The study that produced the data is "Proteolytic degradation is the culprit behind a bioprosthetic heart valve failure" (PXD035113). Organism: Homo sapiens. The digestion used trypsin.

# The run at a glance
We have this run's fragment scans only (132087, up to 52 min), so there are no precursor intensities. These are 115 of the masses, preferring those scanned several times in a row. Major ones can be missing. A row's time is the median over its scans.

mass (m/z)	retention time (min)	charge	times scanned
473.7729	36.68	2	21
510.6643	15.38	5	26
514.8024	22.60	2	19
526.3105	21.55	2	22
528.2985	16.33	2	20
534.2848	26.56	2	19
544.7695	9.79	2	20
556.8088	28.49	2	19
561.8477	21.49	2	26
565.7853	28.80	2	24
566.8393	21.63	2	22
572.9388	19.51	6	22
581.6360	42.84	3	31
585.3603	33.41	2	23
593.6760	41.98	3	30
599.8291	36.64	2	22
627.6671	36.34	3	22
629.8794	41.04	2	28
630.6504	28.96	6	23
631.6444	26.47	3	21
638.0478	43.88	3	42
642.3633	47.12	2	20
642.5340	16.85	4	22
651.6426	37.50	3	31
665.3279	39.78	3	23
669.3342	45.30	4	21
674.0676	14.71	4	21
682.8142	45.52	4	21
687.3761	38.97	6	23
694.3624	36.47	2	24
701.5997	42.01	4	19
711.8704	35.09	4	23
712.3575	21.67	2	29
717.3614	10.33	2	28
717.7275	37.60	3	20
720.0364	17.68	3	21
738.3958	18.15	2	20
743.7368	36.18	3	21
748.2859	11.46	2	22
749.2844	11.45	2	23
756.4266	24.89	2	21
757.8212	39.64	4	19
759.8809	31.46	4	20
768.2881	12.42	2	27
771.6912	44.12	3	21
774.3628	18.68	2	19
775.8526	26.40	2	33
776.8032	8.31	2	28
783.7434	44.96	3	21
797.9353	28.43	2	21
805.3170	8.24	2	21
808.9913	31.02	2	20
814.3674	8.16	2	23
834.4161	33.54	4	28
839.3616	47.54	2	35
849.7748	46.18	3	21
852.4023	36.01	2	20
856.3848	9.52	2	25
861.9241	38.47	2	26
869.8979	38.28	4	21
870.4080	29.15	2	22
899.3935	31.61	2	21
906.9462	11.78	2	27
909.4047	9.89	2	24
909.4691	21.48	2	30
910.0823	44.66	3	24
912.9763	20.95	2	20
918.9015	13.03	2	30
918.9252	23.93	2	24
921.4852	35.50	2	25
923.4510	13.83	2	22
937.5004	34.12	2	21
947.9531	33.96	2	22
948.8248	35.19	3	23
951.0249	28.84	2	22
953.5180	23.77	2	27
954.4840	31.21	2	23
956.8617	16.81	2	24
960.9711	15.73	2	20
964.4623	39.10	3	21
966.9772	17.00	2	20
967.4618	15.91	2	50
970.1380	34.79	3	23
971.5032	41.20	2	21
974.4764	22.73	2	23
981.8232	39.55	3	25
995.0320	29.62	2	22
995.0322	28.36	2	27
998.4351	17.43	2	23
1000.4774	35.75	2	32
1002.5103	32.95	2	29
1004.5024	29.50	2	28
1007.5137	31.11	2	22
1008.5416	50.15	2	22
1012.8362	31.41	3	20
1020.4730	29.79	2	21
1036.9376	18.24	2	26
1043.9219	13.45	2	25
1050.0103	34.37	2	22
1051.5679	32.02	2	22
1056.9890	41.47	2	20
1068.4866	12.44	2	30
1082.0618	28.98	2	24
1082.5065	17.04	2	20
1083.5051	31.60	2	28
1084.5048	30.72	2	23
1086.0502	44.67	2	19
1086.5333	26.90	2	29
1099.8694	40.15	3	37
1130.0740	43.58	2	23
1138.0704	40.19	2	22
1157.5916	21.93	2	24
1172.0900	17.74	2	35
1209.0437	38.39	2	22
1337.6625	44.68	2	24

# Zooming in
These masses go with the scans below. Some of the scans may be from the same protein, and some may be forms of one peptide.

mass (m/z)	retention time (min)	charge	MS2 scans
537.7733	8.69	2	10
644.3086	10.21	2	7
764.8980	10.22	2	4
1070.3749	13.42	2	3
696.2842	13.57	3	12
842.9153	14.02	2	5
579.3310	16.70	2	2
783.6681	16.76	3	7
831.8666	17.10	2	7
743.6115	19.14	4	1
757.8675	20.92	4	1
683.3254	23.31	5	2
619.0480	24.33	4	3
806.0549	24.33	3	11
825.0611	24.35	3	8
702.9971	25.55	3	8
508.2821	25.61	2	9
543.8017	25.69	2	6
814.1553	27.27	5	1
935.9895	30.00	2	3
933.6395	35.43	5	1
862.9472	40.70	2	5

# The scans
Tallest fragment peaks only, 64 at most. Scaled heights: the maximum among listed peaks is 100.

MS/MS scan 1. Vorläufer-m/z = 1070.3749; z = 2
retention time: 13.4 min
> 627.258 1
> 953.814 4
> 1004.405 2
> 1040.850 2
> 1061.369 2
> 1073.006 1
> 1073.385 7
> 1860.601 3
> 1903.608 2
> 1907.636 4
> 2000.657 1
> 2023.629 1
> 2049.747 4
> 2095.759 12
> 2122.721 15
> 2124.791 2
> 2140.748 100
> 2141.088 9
Putative IDs:
* VHTEC(cam)C(cam)HGDLLEC(cam)ADDR with an iron(III) ion in place of three protons (+52.911 Da) (unlocalised) (prob. 40%)
Protein: Albumin (ALB, P02768), if the peptide is right
Matched peaks:
1903.608 y15
627.258 b5
2023.629 y16-17
1061.369 precursor-18^2

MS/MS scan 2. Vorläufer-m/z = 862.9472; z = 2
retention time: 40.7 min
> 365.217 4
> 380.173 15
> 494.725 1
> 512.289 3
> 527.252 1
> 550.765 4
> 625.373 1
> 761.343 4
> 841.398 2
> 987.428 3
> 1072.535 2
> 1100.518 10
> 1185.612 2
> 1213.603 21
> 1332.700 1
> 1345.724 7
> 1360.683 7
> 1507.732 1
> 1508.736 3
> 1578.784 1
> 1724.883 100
Putative IDs: not identified

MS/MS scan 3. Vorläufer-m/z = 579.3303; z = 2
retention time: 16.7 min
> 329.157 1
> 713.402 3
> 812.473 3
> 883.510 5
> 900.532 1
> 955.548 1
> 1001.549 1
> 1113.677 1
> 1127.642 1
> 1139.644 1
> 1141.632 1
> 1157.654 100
Putative IDs:
* AWAVARLSQR (prob. 60%)
Protein: Albumin (ALB, P02768), if the peptide is right
Matched peaks:
900.532 y8
329.157 b3
713.402 y6-17
812.473 y7-17
883.510 y8-17
1157.654 precursor

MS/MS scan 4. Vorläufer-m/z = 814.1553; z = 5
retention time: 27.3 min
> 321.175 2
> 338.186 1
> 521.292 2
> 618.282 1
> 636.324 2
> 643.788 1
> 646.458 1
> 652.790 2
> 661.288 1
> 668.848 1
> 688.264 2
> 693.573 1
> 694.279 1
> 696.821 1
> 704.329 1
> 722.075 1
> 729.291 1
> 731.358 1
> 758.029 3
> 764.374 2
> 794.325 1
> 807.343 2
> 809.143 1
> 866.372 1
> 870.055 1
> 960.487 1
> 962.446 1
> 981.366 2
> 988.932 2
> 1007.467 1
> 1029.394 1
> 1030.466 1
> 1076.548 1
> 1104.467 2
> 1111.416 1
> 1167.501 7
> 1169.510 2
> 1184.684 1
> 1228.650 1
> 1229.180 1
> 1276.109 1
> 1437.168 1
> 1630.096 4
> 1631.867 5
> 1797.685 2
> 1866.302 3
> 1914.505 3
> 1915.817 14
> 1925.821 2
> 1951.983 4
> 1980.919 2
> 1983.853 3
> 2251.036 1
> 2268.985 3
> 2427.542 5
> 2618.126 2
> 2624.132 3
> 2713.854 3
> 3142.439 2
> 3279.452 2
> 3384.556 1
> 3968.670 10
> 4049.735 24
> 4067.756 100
Putative IDs: unknown

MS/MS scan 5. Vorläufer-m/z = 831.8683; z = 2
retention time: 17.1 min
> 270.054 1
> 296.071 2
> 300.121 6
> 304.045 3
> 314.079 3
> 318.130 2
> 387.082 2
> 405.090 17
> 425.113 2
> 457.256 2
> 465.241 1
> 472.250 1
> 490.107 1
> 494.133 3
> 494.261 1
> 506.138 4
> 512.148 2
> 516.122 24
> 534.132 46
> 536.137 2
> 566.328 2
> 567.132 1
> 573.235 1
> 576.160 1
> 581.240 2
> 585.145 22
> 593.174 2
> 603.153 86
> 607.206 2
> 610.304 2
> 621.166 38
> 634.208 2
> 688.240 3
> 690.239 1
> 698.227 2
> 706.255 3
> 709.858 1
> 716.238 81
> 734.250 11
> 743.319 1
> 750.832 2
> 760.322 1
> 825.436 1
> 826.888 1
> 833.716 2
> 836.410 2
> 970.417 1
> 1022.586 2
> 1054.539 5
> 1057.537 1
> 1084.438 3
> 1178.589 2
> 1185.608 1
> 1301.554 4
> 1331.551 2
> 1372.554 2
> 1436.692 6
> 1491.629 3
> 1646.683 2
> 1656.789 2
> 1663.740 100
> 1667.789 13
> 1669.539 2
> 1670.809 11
Putative IDs:
* YKAAFTEC(cam)C(cam)QAADK (prob. 60%)
Protein: Albumin (ALB, P02768), if the peptide is right
Matched peaks: no assignments

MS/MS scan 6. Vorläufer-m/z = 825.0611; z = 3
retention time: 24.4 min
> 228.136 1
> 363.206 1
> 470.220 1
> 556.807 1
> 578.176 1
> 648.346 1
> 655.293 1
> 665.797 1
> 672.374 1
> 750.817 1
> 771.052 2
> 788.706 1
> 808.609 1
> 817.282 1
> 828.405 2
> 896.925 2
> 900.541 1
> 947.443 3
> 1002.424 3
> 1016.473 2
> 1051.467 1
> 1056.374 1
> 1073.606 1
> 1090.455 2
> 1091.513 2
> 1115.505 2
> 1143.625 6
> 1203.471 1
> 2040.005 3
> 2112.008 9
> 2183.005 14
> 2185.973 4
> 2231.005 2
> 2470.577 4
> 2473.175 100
Putative IDs:
* YKAAFTEC(cam)C(cam)QAAD(cam)KAAC(cam)LLPK (prob. 35%)
Protein: Albumin (ALB, P02768), if the peptide is right
Matched peaks:
900.541 y8
1143.625 y10
1091.513 y19^2
363.206 b3
1002.424 b17^2
1115.505 b19^2
2473.175 precursor

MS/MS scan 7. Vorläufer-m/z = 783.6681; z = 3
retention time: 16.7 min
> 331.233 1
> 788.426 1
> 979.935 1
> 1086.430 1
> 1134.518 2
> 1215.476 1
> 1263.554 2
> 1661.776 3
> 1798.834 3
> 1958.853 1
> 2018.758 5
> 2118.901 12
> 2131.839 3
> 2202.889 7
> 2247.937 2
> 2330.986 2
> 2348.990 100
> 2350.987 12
Putative IDs:
* TEC(cam)C(cam)HGDLLEC(cam)ADDRADLAK (prob. 99%)
Protein: Albumin (ALB, P02768)
Matched peaks:
331.233 y3
788.426 y7
1134.518 y10
1263.554 y11
1661.776 y15
1798.834 y16
1958.853 y17
979.935 y17^2
2118.901 y18
2247.937 y19
1086.430 b9
1215.476 b10
2018.758 b17
2131.839 b18
2202.889 b19
2348.990 precursor

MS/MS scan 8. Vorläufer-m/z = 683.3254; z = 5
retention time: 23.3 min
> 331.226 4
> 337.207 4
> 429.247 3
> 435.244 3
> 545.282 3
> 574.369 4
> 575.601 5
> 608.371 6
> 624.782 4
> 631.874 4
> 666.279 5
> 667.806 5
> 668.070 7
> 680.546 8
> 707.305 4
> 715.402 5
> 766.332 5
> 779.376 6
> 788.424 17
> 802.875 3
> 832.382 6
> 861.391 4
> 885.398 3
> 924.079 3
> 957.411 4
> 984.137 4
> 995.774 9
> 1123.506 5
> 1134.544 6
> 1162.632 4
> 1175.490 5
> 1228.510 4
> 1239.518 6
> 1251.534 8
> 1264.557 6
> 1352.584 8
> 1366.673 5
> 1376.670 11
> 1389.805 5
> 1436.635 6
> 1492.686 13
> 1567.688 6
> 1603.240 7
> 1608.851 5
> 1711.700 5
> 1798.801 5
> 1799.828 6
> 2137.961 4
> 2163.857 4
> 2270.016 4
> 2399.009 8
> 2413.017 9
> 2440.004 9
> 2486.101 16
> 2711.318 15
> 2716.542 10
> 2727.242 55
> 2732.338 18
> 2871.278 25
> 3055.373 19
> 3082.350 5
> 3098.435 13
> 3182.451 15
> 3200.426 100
Putative IDs: none found

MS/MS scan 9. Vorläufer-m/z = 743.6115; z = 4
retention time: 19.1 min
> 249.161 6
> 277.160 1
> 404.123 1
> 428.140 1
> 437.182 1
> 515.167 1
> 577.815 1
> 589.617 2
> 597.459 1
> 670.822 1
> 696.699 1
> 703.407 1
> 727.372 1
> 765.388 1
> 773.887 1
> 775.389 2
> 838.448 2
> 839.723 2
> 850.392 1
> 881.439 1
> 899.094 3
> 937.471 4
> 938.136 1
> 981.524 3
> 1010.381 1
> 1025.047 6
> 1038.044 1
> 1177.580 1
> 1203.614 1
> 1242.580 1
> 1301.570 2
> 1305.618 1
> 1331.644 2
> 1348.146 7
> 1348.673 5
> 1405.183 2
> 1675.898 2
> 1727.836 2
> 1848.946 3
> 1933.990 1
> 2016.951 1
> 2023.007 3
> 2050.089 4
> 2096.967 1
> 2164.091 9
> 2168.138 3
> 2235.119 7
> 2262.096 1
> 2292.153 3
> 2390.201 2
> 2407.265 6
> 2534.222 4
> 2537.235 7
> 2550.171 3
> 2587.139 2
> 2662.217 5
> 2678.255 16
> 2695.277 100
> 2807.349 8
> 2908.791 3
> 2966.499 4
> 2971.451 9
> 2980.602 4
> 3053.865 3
Putative IDs:
* YIC(cam)ENQDSISSKLKEC(cam)C(cam)EKPLLEK (prob. 90%)
Protein: Albumin (ALB, P02768)
Matched peaks:
1305.618 y10
773.887 y12^2
1848.946 y15
981.524 y16^2
1025.047 y17^2
2164.091 y18
2292.153 y19
1203.614 y20^2
2695.277 y22
1348.146 y22^2
899.094 y22^3
277.160 b2
437.182 b3
1010.381 b8
765.388 y12-17^2
2678.255 b22-18
2807.349 b23-18
249.161 a2
404.123 internal C(cam)EN

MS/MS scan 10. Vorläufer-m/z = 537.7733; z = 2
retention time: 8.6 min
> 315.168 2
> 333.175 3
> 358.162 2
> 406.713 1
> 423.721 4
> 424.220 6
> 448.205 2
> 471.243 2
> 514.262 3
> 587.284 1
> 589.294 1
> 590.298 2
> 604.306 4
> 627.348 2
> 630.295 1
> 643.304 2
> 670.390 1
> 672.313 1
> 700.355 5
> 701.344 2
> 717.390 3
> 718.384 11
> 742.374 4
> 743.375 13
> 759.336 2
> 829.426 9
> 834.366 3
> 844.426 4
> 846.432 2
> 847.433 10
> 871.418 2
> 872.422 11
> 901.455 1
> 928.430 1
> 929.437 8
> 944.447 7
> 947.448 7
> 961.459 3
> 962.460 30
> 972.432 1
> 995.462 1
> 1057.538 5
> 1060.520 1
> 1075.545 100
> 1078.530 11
Putative IDs:
* LDELRDEGK (prob. 99%)
Protein: Albumin (ALB, P02768)
Matched peaks:
333.175 y3
448.205 y4
604.306 y5
717.390 y6
846.432 y7
423.721 y7^2
961.459 y8
358.162 b3
471.243 b4
627.348 b5
742.374 b6
871.418 b7
928.430 b8
315.168 y3-18
587.284 y5-17

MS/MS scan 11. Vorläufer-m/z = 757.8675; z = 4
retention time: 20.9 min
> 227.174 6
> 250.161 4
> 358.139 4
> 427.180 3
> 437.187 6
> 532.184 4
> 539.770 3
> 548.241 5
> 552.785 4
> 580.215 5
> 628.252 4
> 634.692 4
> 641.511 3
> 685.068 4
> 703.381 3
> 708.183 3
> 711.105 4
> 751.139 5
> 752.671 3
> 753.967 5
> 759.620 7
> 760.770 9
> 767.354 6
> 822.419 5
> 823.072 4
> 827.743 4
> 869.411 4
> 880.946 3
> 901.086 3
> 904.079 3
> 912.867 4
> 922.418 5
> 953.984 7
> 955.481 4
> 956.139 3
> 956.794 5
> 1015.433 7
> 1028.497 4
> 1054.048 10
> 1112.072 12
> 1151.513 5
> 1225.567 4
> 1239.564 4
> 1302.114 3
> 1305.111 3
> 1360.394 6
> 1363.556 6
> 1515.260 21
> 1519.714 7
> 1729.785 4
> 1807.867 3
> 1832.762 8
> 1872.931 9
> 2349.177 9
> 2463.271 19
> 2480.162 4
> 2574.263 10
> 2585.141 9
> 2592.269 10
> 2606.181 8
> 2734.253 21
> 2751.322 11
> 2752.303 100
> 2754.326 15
Putative IDs: not identified

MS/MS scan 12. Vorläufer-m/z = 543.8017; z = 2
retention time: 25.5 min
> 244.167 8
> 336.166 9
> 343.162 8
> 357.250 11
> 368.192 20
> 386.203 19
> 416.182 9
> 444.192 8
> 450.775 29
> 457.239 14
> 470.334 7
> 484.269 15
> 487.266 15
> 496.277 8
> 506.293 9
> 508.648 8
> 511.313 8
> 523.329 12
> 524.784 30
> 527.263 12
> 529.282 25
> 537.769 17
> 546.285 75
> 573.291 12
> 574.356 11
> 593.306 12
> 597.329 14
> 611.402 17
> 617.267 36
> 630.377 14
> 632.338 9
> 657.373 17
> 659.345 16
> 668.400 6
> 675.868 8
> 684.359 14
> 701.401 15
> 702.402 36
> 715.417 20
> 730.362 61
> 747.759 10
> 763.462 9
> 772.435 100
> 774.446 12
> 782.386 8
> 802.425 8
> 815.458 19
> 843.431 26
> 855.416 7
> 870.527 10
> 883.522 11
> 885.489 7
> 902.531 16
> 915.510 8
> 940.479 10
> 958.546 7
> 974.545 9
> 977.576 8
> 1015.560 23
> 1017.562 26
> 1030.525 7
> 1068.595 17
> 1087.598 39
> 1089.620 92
Putative IDs:
* ADKAAC(cam)LLPK (prob. 99%)
Protein: Albumin (ALB, P02768)
Matched peaks:
244.167 y2
357.250 y3
470.334 y4
701.401 y6
772.435 y7
450.775 y8^2
1015.560 y9
386.203 b4
457.239 b5
617.267 b6
730.362 b7
843.431 b8
940.479 b9
883.522 y8-17
368.192 b4-18

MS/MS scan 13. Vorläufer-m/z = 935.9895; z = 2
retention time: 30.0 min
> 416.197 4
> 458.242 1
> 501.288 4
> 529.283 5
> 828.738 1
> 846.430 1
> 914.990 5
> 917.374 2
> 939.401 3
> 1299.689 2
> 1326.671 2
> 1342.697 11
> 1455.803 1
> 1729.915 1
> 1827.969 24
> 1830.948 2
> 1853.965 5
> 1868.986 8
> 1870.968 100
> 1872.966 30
Putative IDs:
* AAC(cam)LLPK(carb)LDELRDEGK (prob. 30%)
Protein: Albumin (ALB, P02768), if the peptide is right
Matched peaks:
846.430 y7
1342.697 y11
1455.803 y12
416.197 b4
529.283 b5
501.288 a5
1870.968 precursor

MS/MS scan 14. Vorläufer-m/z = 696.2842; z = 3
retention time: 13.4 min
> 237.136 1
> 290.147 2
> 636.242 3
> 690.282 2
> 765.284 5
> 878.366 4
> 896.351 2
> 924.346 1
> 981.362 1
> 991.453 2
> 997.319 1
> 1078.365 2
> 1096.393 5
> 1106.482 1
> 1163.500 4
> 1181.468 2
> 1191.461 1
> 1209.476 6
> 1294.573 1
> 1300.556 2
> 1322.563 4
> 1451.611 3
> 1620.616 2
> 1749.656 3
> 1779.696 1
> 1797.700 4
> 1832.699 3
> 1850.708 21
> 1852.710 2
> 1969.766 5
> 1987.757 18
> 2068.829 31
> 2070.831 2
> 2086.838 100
Putative IDs:
* VHTEC(cam)C(cam)HGDLLEC(cam)ADDR (prob. 99%)
Protein: Albumin (ALB, P02768)
Matched peaks:
290.147 y2
636.242 y5
765.284 y6
878.366 y7
991.453 y8
1106.482 y9
1163.500 y10
1300.556 y11
1620.616 y13
1749.656 y14
1850.708 y15
1987.757 y16
237.136 b2
924.346 b7
981.362 b8
1096.393 b9
1209.476 b10
1322.563 b11
1451.611 b12
1797.700 b15
1832.699 y15-18
1969.766 y16-18
1191.461 b10-18
1779.696 b15-18
896.351 a7
1294.573 a11
690.282 precursor-18^3
2086.838 precursor

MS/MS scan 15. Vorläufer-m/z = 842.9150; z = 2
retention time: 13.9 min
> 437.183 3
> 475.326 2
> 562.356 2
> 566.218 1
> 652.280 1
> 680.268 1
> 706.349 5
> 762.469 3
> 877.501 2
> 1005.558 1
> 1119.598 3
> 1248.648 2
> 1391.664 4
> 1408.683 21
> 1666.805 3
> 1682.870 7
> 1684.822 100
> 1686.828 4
Compared with scan 9, the neutral mass is about 1286.60 Da lighter. Recurring here: that scan's b3. Shifted by that mass: scan 9's y15 to 562.356 (y5 here), y18 to 877.501 (y8 here), y19 to 1005.558 (y9 here), y22 to 1408.683 (y12 here).
Putative IDs:
* YIC(cam)ENQDSISSKLK (prob. 99%)
Protein: Albumin (ALB, P02768)
Matched peaks:
475.326 y4
562.356 y5
762.469 y7
877.501 y8
1005.558 y9
1119.598 y10
1248.648 y11
1408.683 y12
437.183 b3
566.218 b4
680.268 b5
1391.664 y12-17
652.280 a5
1684.822 precursor

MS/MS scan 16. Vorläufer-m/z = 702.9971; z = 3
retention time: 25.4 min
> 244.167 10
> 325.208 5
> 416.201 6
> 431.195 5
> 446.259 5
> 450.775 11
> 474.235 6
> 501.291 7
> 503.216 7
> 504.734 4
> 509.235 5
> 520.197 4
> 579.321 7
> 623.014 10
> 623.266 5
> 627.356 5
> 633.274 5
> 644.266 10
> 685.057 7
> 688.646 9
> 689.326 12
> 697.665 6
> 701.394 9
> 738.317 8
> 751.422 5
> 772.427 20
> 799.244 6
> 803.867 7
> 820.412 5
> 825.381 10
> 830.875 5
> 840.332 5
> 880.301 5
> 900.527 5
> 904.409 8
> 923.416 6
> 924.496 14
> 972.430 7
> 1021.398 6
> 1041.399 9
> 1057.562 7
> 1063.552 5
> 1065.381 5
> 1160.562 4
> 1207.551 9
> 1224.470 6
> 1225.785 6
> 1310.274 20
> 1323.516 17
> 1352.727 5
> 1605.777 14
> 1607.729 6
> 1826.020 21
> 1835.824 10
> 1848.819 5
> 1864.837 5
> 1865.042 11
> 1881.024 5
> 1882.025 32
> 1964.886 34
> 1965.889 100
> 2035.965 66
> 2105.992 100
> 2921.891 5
Against scan 12, this peptide measures about 1020.38 Da heavier. The peaks in common include that scan's y2, y6, y7 and y8^2. Moved by the same mass: scan 12's y9 to 2035.965 (y18 here).
Putative IDs:
* AAFT(-h2o)EC(cam)C(cam)QAADKAAC(cam)LLPK (prob. 50%)
* AAFTE(-h2o)C(cam)C(cam)QAADKAAC(cam)LLPK (prob. 30%)
The doubt is over which residue is modified.
Protein: Albumin (ALB, P02768), if the peptide is right
Matched peaks (first sequence):
244.167 y2
701.394 y6
772.427 y7
900.527 y8
450.775 y8^2
579.321 y11^2
1605.777 y14
1964.886 y17
2035.965 y18
1021.398 b9
923.416 b17-18^2
972.430 b18-17^2
431.195 internal AFT(-h2o)E

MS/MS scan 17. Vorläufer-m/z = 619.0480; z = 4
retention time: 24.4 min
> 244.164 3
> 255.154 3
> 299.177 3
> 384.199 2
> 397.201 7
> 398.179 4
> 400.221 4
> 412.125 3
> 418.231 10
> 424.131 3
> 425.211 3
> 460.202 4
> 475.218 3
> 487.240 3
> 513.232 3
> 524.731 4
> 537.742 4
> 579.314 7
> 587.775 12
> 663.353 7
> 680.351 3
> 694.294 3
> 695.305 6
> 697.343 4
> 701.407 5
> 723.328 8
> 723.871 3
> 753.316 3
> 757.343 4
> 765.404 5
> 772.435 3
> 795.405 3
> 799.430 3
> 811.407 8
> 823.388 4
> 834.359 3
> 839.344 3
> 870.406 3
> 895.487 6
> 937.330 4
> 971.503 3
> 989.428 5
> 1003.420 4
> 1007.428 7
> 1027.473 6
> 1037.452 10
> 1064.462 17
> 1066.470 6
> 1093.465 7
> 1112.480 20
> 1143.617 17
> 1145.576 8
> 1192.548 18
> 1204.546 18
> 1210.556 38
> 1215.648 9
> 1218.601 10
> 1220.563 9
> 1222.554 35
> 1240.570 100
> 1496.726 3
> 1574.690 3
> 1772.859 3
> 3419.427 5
Putative IDs:
* (cam)-YKAAFTEC(cam)C(cam)QAADKAAC(cam)LLPK (prob. 20%)
* YK(cam)AAFTEC(cam)C(cam)QAADKAAC(cam)LLPK (prob. 5%)
* YKAAFTEC(cam)C(cam)QAADK(cam)AAC(cam)LLPK (prob. 5%)
The doubt is over which residue is modified.
Protein: Albumin (ALB, P02768), if the peptide is right
Matched peaks (first sequence):
244.164 y2
701.407 y6
772.435 y7
579.314 y11^2
1027.473 y18^2
694.294 b11^2

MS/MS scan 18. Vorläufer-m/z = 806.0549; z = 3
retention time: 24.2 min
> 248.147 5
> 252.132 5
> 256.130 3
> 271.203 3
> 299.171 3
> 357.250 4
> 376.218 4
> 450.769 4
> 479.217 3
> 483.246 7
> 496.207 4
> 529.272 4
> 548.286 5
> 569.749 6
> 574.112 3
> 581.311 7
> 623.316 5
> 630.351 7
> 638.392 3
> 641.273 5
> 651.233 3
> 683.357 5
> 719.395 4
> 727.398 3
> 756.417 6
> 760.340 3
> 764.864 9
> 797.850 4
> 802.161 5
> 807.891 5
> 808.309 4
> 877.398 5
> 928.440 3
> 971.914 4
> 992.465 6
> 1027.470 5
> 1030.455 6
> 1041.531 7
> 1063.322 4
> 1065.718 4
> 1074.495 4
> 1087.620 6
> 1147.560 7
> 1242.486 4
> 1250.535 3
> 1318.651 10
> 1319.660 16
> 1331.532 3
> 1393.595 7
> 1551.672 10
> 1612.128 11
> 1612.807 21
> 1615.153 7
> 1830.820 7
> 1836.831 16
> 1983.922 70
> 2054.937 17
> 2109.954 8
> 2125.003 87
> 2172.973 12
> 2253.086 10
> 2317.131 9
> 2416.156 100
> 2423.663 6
Relative to scan 12, this peptide measures about 1329.55 Da heavier. Shared peaks include that scan's y3 and y8^2. Moved by the same mass: that scan's b8 to 2172.973 (b19 here).
Putative IDs:
* YKAAFTEC(cam)C(cam)QAADKAAC(cam)LLPK (prob. 90%)
Protein: Albumin (ALB, P02768)
Matched peaks:
357.250 y3
450.769 y8^2
1027.470 y18^2
2125.003 y19
2253.086 y20
581.311 b5
1030.455 b18^2
2172.973 b19
1242.486 b10-17
2416.156 precursor

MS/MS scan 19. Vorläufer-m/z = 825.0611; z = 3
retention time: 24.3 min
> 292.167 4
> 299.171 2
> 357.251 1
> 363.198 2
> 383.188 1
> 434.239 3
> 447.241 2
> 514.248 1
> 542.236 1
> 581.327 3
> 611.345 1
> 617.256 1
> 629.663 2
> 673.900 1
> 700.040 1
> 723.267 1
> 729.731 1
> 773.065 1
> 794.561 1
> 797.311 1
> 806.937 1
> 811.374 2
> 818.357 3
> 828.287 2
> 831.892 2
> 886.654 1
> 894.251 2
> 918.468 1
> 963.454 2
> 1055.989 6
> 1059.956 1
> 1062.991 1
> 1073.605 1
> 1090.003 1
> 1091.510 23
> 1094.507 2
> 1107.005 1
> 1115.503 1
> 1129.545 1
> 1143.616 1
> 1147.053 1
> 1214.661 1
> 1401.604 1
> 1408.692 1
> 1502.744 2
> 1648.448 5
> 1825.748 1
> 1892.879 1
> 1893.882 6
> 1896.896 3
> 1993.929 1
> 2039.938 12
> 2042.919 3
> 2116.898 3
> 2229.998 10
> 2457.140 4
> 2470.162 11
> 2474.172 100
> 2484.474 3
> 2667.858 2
Putative IDs:
* YKAAFTEC(cam)C(cam)QAADK(cam)AAC(cam)LLPK (prob. 50%)
* YKAAFTEC(cam)C(cam)QAAD(cam)KAAC(cam)LLPK (prob. 25%)
The doubt is over which residue is modified.
Protein: Albumin (ALB, P02768), if the peptide is right
Matched peaks (first sequence):
357.251 y3
1143.616 y10
1214.661 y11
1502.744 y13
831.892 y14^2
1892.879 y16
2039.938 y17
1055.989 y18^2
1091.510 y19^2
292.167 b2
363.198 b3
434.239 b4
1401.604 b12
2116.898 b18
2229.998 b19
1115.503 b19^2
1147.053 y20-17^2
1107.005 b19-17^2

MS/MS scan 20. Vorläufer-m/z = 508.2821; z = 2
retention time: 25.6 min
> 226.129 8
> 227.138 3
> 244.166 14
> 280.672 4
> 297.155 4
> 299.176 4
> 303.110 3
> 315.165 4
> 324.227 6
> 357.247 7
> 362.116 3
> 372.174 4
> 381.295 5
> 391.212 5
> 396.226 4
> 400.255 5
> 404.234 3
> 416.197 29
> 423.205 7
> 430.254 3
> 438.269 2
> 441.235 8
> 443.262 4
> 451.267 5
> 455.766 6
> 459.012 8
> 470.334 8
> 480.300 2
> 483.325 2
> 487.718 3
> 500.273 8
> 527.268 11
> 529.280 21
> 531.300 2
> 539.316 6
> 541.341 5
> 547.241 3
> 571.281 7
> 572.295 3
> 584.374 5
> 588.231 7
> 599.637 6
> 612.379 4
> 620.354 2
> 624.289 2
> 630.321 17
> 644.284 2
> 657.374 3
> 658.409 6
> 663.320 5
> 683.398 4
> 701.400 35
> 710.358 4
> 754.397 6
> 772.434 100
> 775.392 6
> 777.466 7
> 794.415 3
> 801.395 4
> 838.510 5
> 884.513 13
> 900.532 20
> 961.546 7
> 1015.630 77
Compared with scan 12, this peptide measures about 71.04 Da lighter. Recurring here: that scan's y2, y3, y4, y6 and y7. Shifted by that mass: that scan's b4 to 315.165 (b3 here).
Putative IDs:
* DKAAC(cam)LLPK (prob. 99%)
Protein: Albumin (ALB, P02768)
Matched peaks:
244.166 y2
357.247 y3
470.334 y4
701.400 y6
772.434 y7
900.532 y8
315.165 b3
227.138 y2-17
297.155 b3-18
754.397 b7-18
303.110 internal AAC(cam)
324.227 internal LLP
416.197 internal AAC(cam)L

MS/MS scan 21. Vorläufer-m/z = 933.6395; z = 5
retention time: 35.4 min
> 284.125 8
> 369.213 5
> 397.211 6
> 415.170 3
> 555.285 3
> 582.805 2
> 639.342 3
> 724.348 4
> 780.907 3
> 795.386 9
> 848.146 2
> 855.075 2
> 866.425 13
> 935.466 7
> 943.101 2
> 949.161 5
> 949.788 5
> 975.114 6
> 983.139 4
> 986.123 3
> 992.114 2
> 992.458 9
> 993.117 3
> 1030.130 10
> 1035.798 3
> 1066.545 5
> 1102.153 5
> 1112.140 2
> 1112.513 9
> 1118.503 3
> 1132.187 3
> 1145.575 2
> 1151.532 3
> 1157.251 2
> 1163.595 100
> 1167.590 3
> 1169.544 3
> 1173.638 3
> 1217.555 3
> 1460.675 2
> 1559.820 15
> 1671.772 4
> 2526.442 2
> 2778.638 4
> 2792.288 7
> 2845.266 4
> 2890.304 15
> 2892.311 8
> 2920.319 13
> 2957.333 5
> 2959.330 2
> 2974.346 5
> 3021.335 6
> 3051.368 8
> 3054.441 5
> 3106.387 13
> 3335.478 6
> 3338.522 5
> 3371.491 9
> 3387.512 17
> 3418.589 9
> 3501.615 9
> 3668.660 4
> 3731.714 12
Putative IDs:
* LK(hex)EC(cam)C(cam)EKPLLEKSHC(cam)IAEVENDEMPADLPSLAADFVESK (prob. 15%)
* LKEC(cam)C(cam)EKPLLEK(hex)SHC(cam)IAEVENDEMPADLPSLAADFVESK (prob. 10%)
The doubt is over which residue is modified.
Protein: Albumin (ALB, P02768), if the peptide is right
Matched peaks (first sequence):
724.348 y6
795.386 y7
866.425 y8
1066.545 y10
1163.595 y11
1559.820 y15
2845.266 b22
2974.346 b23
992.114 b23^3
1035.798 b24^3
3501.615 b28
1145.575 y11-18
2957.333 b23-17
3371.491 b27-17
3668.660 b30-17
284.125 internal PAD
369.213 internal PSLA
397.211 internal PADL

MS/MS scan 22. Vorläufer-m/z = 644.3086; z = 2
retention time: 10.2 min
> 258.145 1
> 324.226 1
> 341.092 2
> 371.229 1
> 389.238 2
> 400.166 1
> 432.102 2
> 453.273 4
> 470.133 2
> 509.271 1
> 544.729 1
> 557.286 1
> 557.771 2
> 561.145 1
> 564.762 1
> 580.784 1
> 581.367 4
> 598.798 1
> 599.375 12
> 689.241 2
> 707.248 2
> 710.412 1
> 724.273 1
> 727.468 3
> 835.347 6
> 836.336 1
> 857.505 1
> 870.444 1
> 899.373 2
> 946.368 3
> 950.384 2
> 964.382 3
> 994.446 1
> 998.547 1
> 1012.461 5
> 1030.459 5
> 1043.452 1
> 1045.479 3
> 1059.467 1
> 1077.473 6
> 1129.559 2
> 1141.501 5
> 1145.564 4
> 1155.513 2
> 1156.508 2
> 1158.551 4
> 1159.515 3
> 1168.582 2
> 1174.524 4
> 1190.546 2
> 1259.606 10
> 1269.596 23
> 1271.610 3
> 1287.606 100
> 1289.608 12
Putative IDs:
* EC(cam)C(cam)E(-h2o)KPLLEK (prob. 80%)
* E(-h2o)C(cam)C(cam)EKPLLEK (prob. 5%)
The doubt is over which residue is modified.
Protein: Albumin (ALB, P02768)
Matched peaks (first sequence):
389.238 y3
599.375 y5
727.468 y6
998.547 y8
1158.551 y9
561.145 b4
689.241 b5
899.373 b7
1012.461 b8
1141.501 b9
258.145 y2-18
371.229 y3-18
581.367 y5-18
432.102 b3-18
994.446 b8-18
1287.606 precursor

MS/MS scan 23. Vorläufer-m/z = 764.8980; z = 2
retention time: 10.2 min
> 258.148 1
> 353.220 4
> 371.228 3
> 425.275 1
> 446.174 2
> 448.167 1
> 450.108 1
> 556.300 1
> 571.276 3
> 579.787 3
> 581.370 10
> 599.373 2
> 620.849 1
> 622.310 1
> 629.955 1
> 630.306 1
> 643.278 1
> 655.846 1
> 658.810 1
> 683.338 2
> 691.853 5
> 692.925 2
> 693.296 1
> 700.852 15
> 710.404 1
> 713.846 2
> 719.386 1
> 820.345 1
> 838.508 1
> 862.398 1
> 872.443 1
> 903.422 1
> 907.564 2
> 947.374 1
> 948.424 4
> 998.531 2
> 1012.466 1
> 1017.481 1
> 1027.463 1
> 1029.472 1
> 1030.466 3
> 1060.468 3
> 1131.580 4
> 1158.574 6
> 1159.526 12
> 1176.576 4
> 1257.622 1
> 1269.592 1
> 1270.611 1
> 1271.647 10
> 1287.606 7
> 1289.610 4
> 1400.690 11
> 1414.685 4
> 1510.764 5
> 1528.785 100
Putative IDs: unknown

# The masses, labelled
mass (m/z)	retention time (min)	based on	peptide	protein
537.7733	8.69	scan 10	LDELRDEGK	ALB
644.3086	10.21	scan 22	EC(cam)C(cam)E(-h2o)KPLLEK (site uncertain)	ALB
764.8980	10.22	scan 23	unassigned	-
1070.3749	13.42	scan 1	VHTEC(cam)C(cam)HGDLLEC(cam)ADDR plus an iron(III) ion in place of three protons (+52.911 Da), site not determined (only a guess)	ALB, if the peptide is right
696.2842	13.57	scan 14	VHTEC(cam)C(cam)HGDLLEC(cam)ADDR	ALB
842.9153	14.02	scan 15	YIC(cam)ENQDSISSKLK	ALB
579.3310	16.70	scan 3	AWAVARLSQR (uncertain)	ALB, if the peptide is right
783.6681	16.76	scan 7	TEC(cam)C(cam)HGDLLEC(cam)ADDRADLAK	ALB
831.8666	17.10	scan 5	YKAAFTEC(cam)C(cam)QAADK (uncertain)	ALB, if the peptide is right
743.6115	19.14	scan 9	YIC(cam)ENQDSISSKLKEC(cam)C(cam)EKPLLEK	ALB
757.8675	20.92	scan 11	unassigned	-
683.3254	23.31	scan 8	unassigned	-
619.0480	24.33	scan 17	(cam)-YKAAFTEC(cam)C(cam)QAADKAAC(cam)LLPK (only a guess)	ALB, if the peptide is right
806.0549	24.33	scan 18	YKAAFTEC(cam)C(cam)QAADKAAC(cam)LLPK	ALB
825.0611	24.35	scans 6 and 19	YKAAFTEC(cam)C(cam)QAADK(cam)AAC(cam)LLPK (only a guess)	ALB, if the peptide is right
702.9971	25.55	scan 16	AAFT(-h2o)EC(cam)C(cam)QAADKAAC(cam)LLPK (uncertain)	ALB, if the peptide is right
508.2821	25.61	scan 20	DKAAC(cam)LLPK	ALB
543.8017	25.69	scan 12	ADKAAC(cam)LLPK	ALB
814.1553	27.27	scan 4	unassigned	-
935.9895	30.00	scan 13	AAC(cam)LLPK(carb)LDELRDEGK (only a guess)	ALB, if the peptide is right
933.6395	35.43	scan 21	LK(hex)EC(cam)C(cam)EKPLLEKSHC(cam)IAEVENDEMPADLPSLAADFVESK (only a guess)	ALB, if the peptide is right
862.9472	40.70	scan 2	unassigned	-

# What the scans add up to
- Scans 7, 9, 10, 12, 14, 15, 18, 20 and 22: 9 peptides of Albumin (ALB, P02768). These scans cover residues 185-214 and 265-310 of its 609 residues. Scans 1, 3, 5, 6, 13, 16, 17, 19 and 21 may belong here too.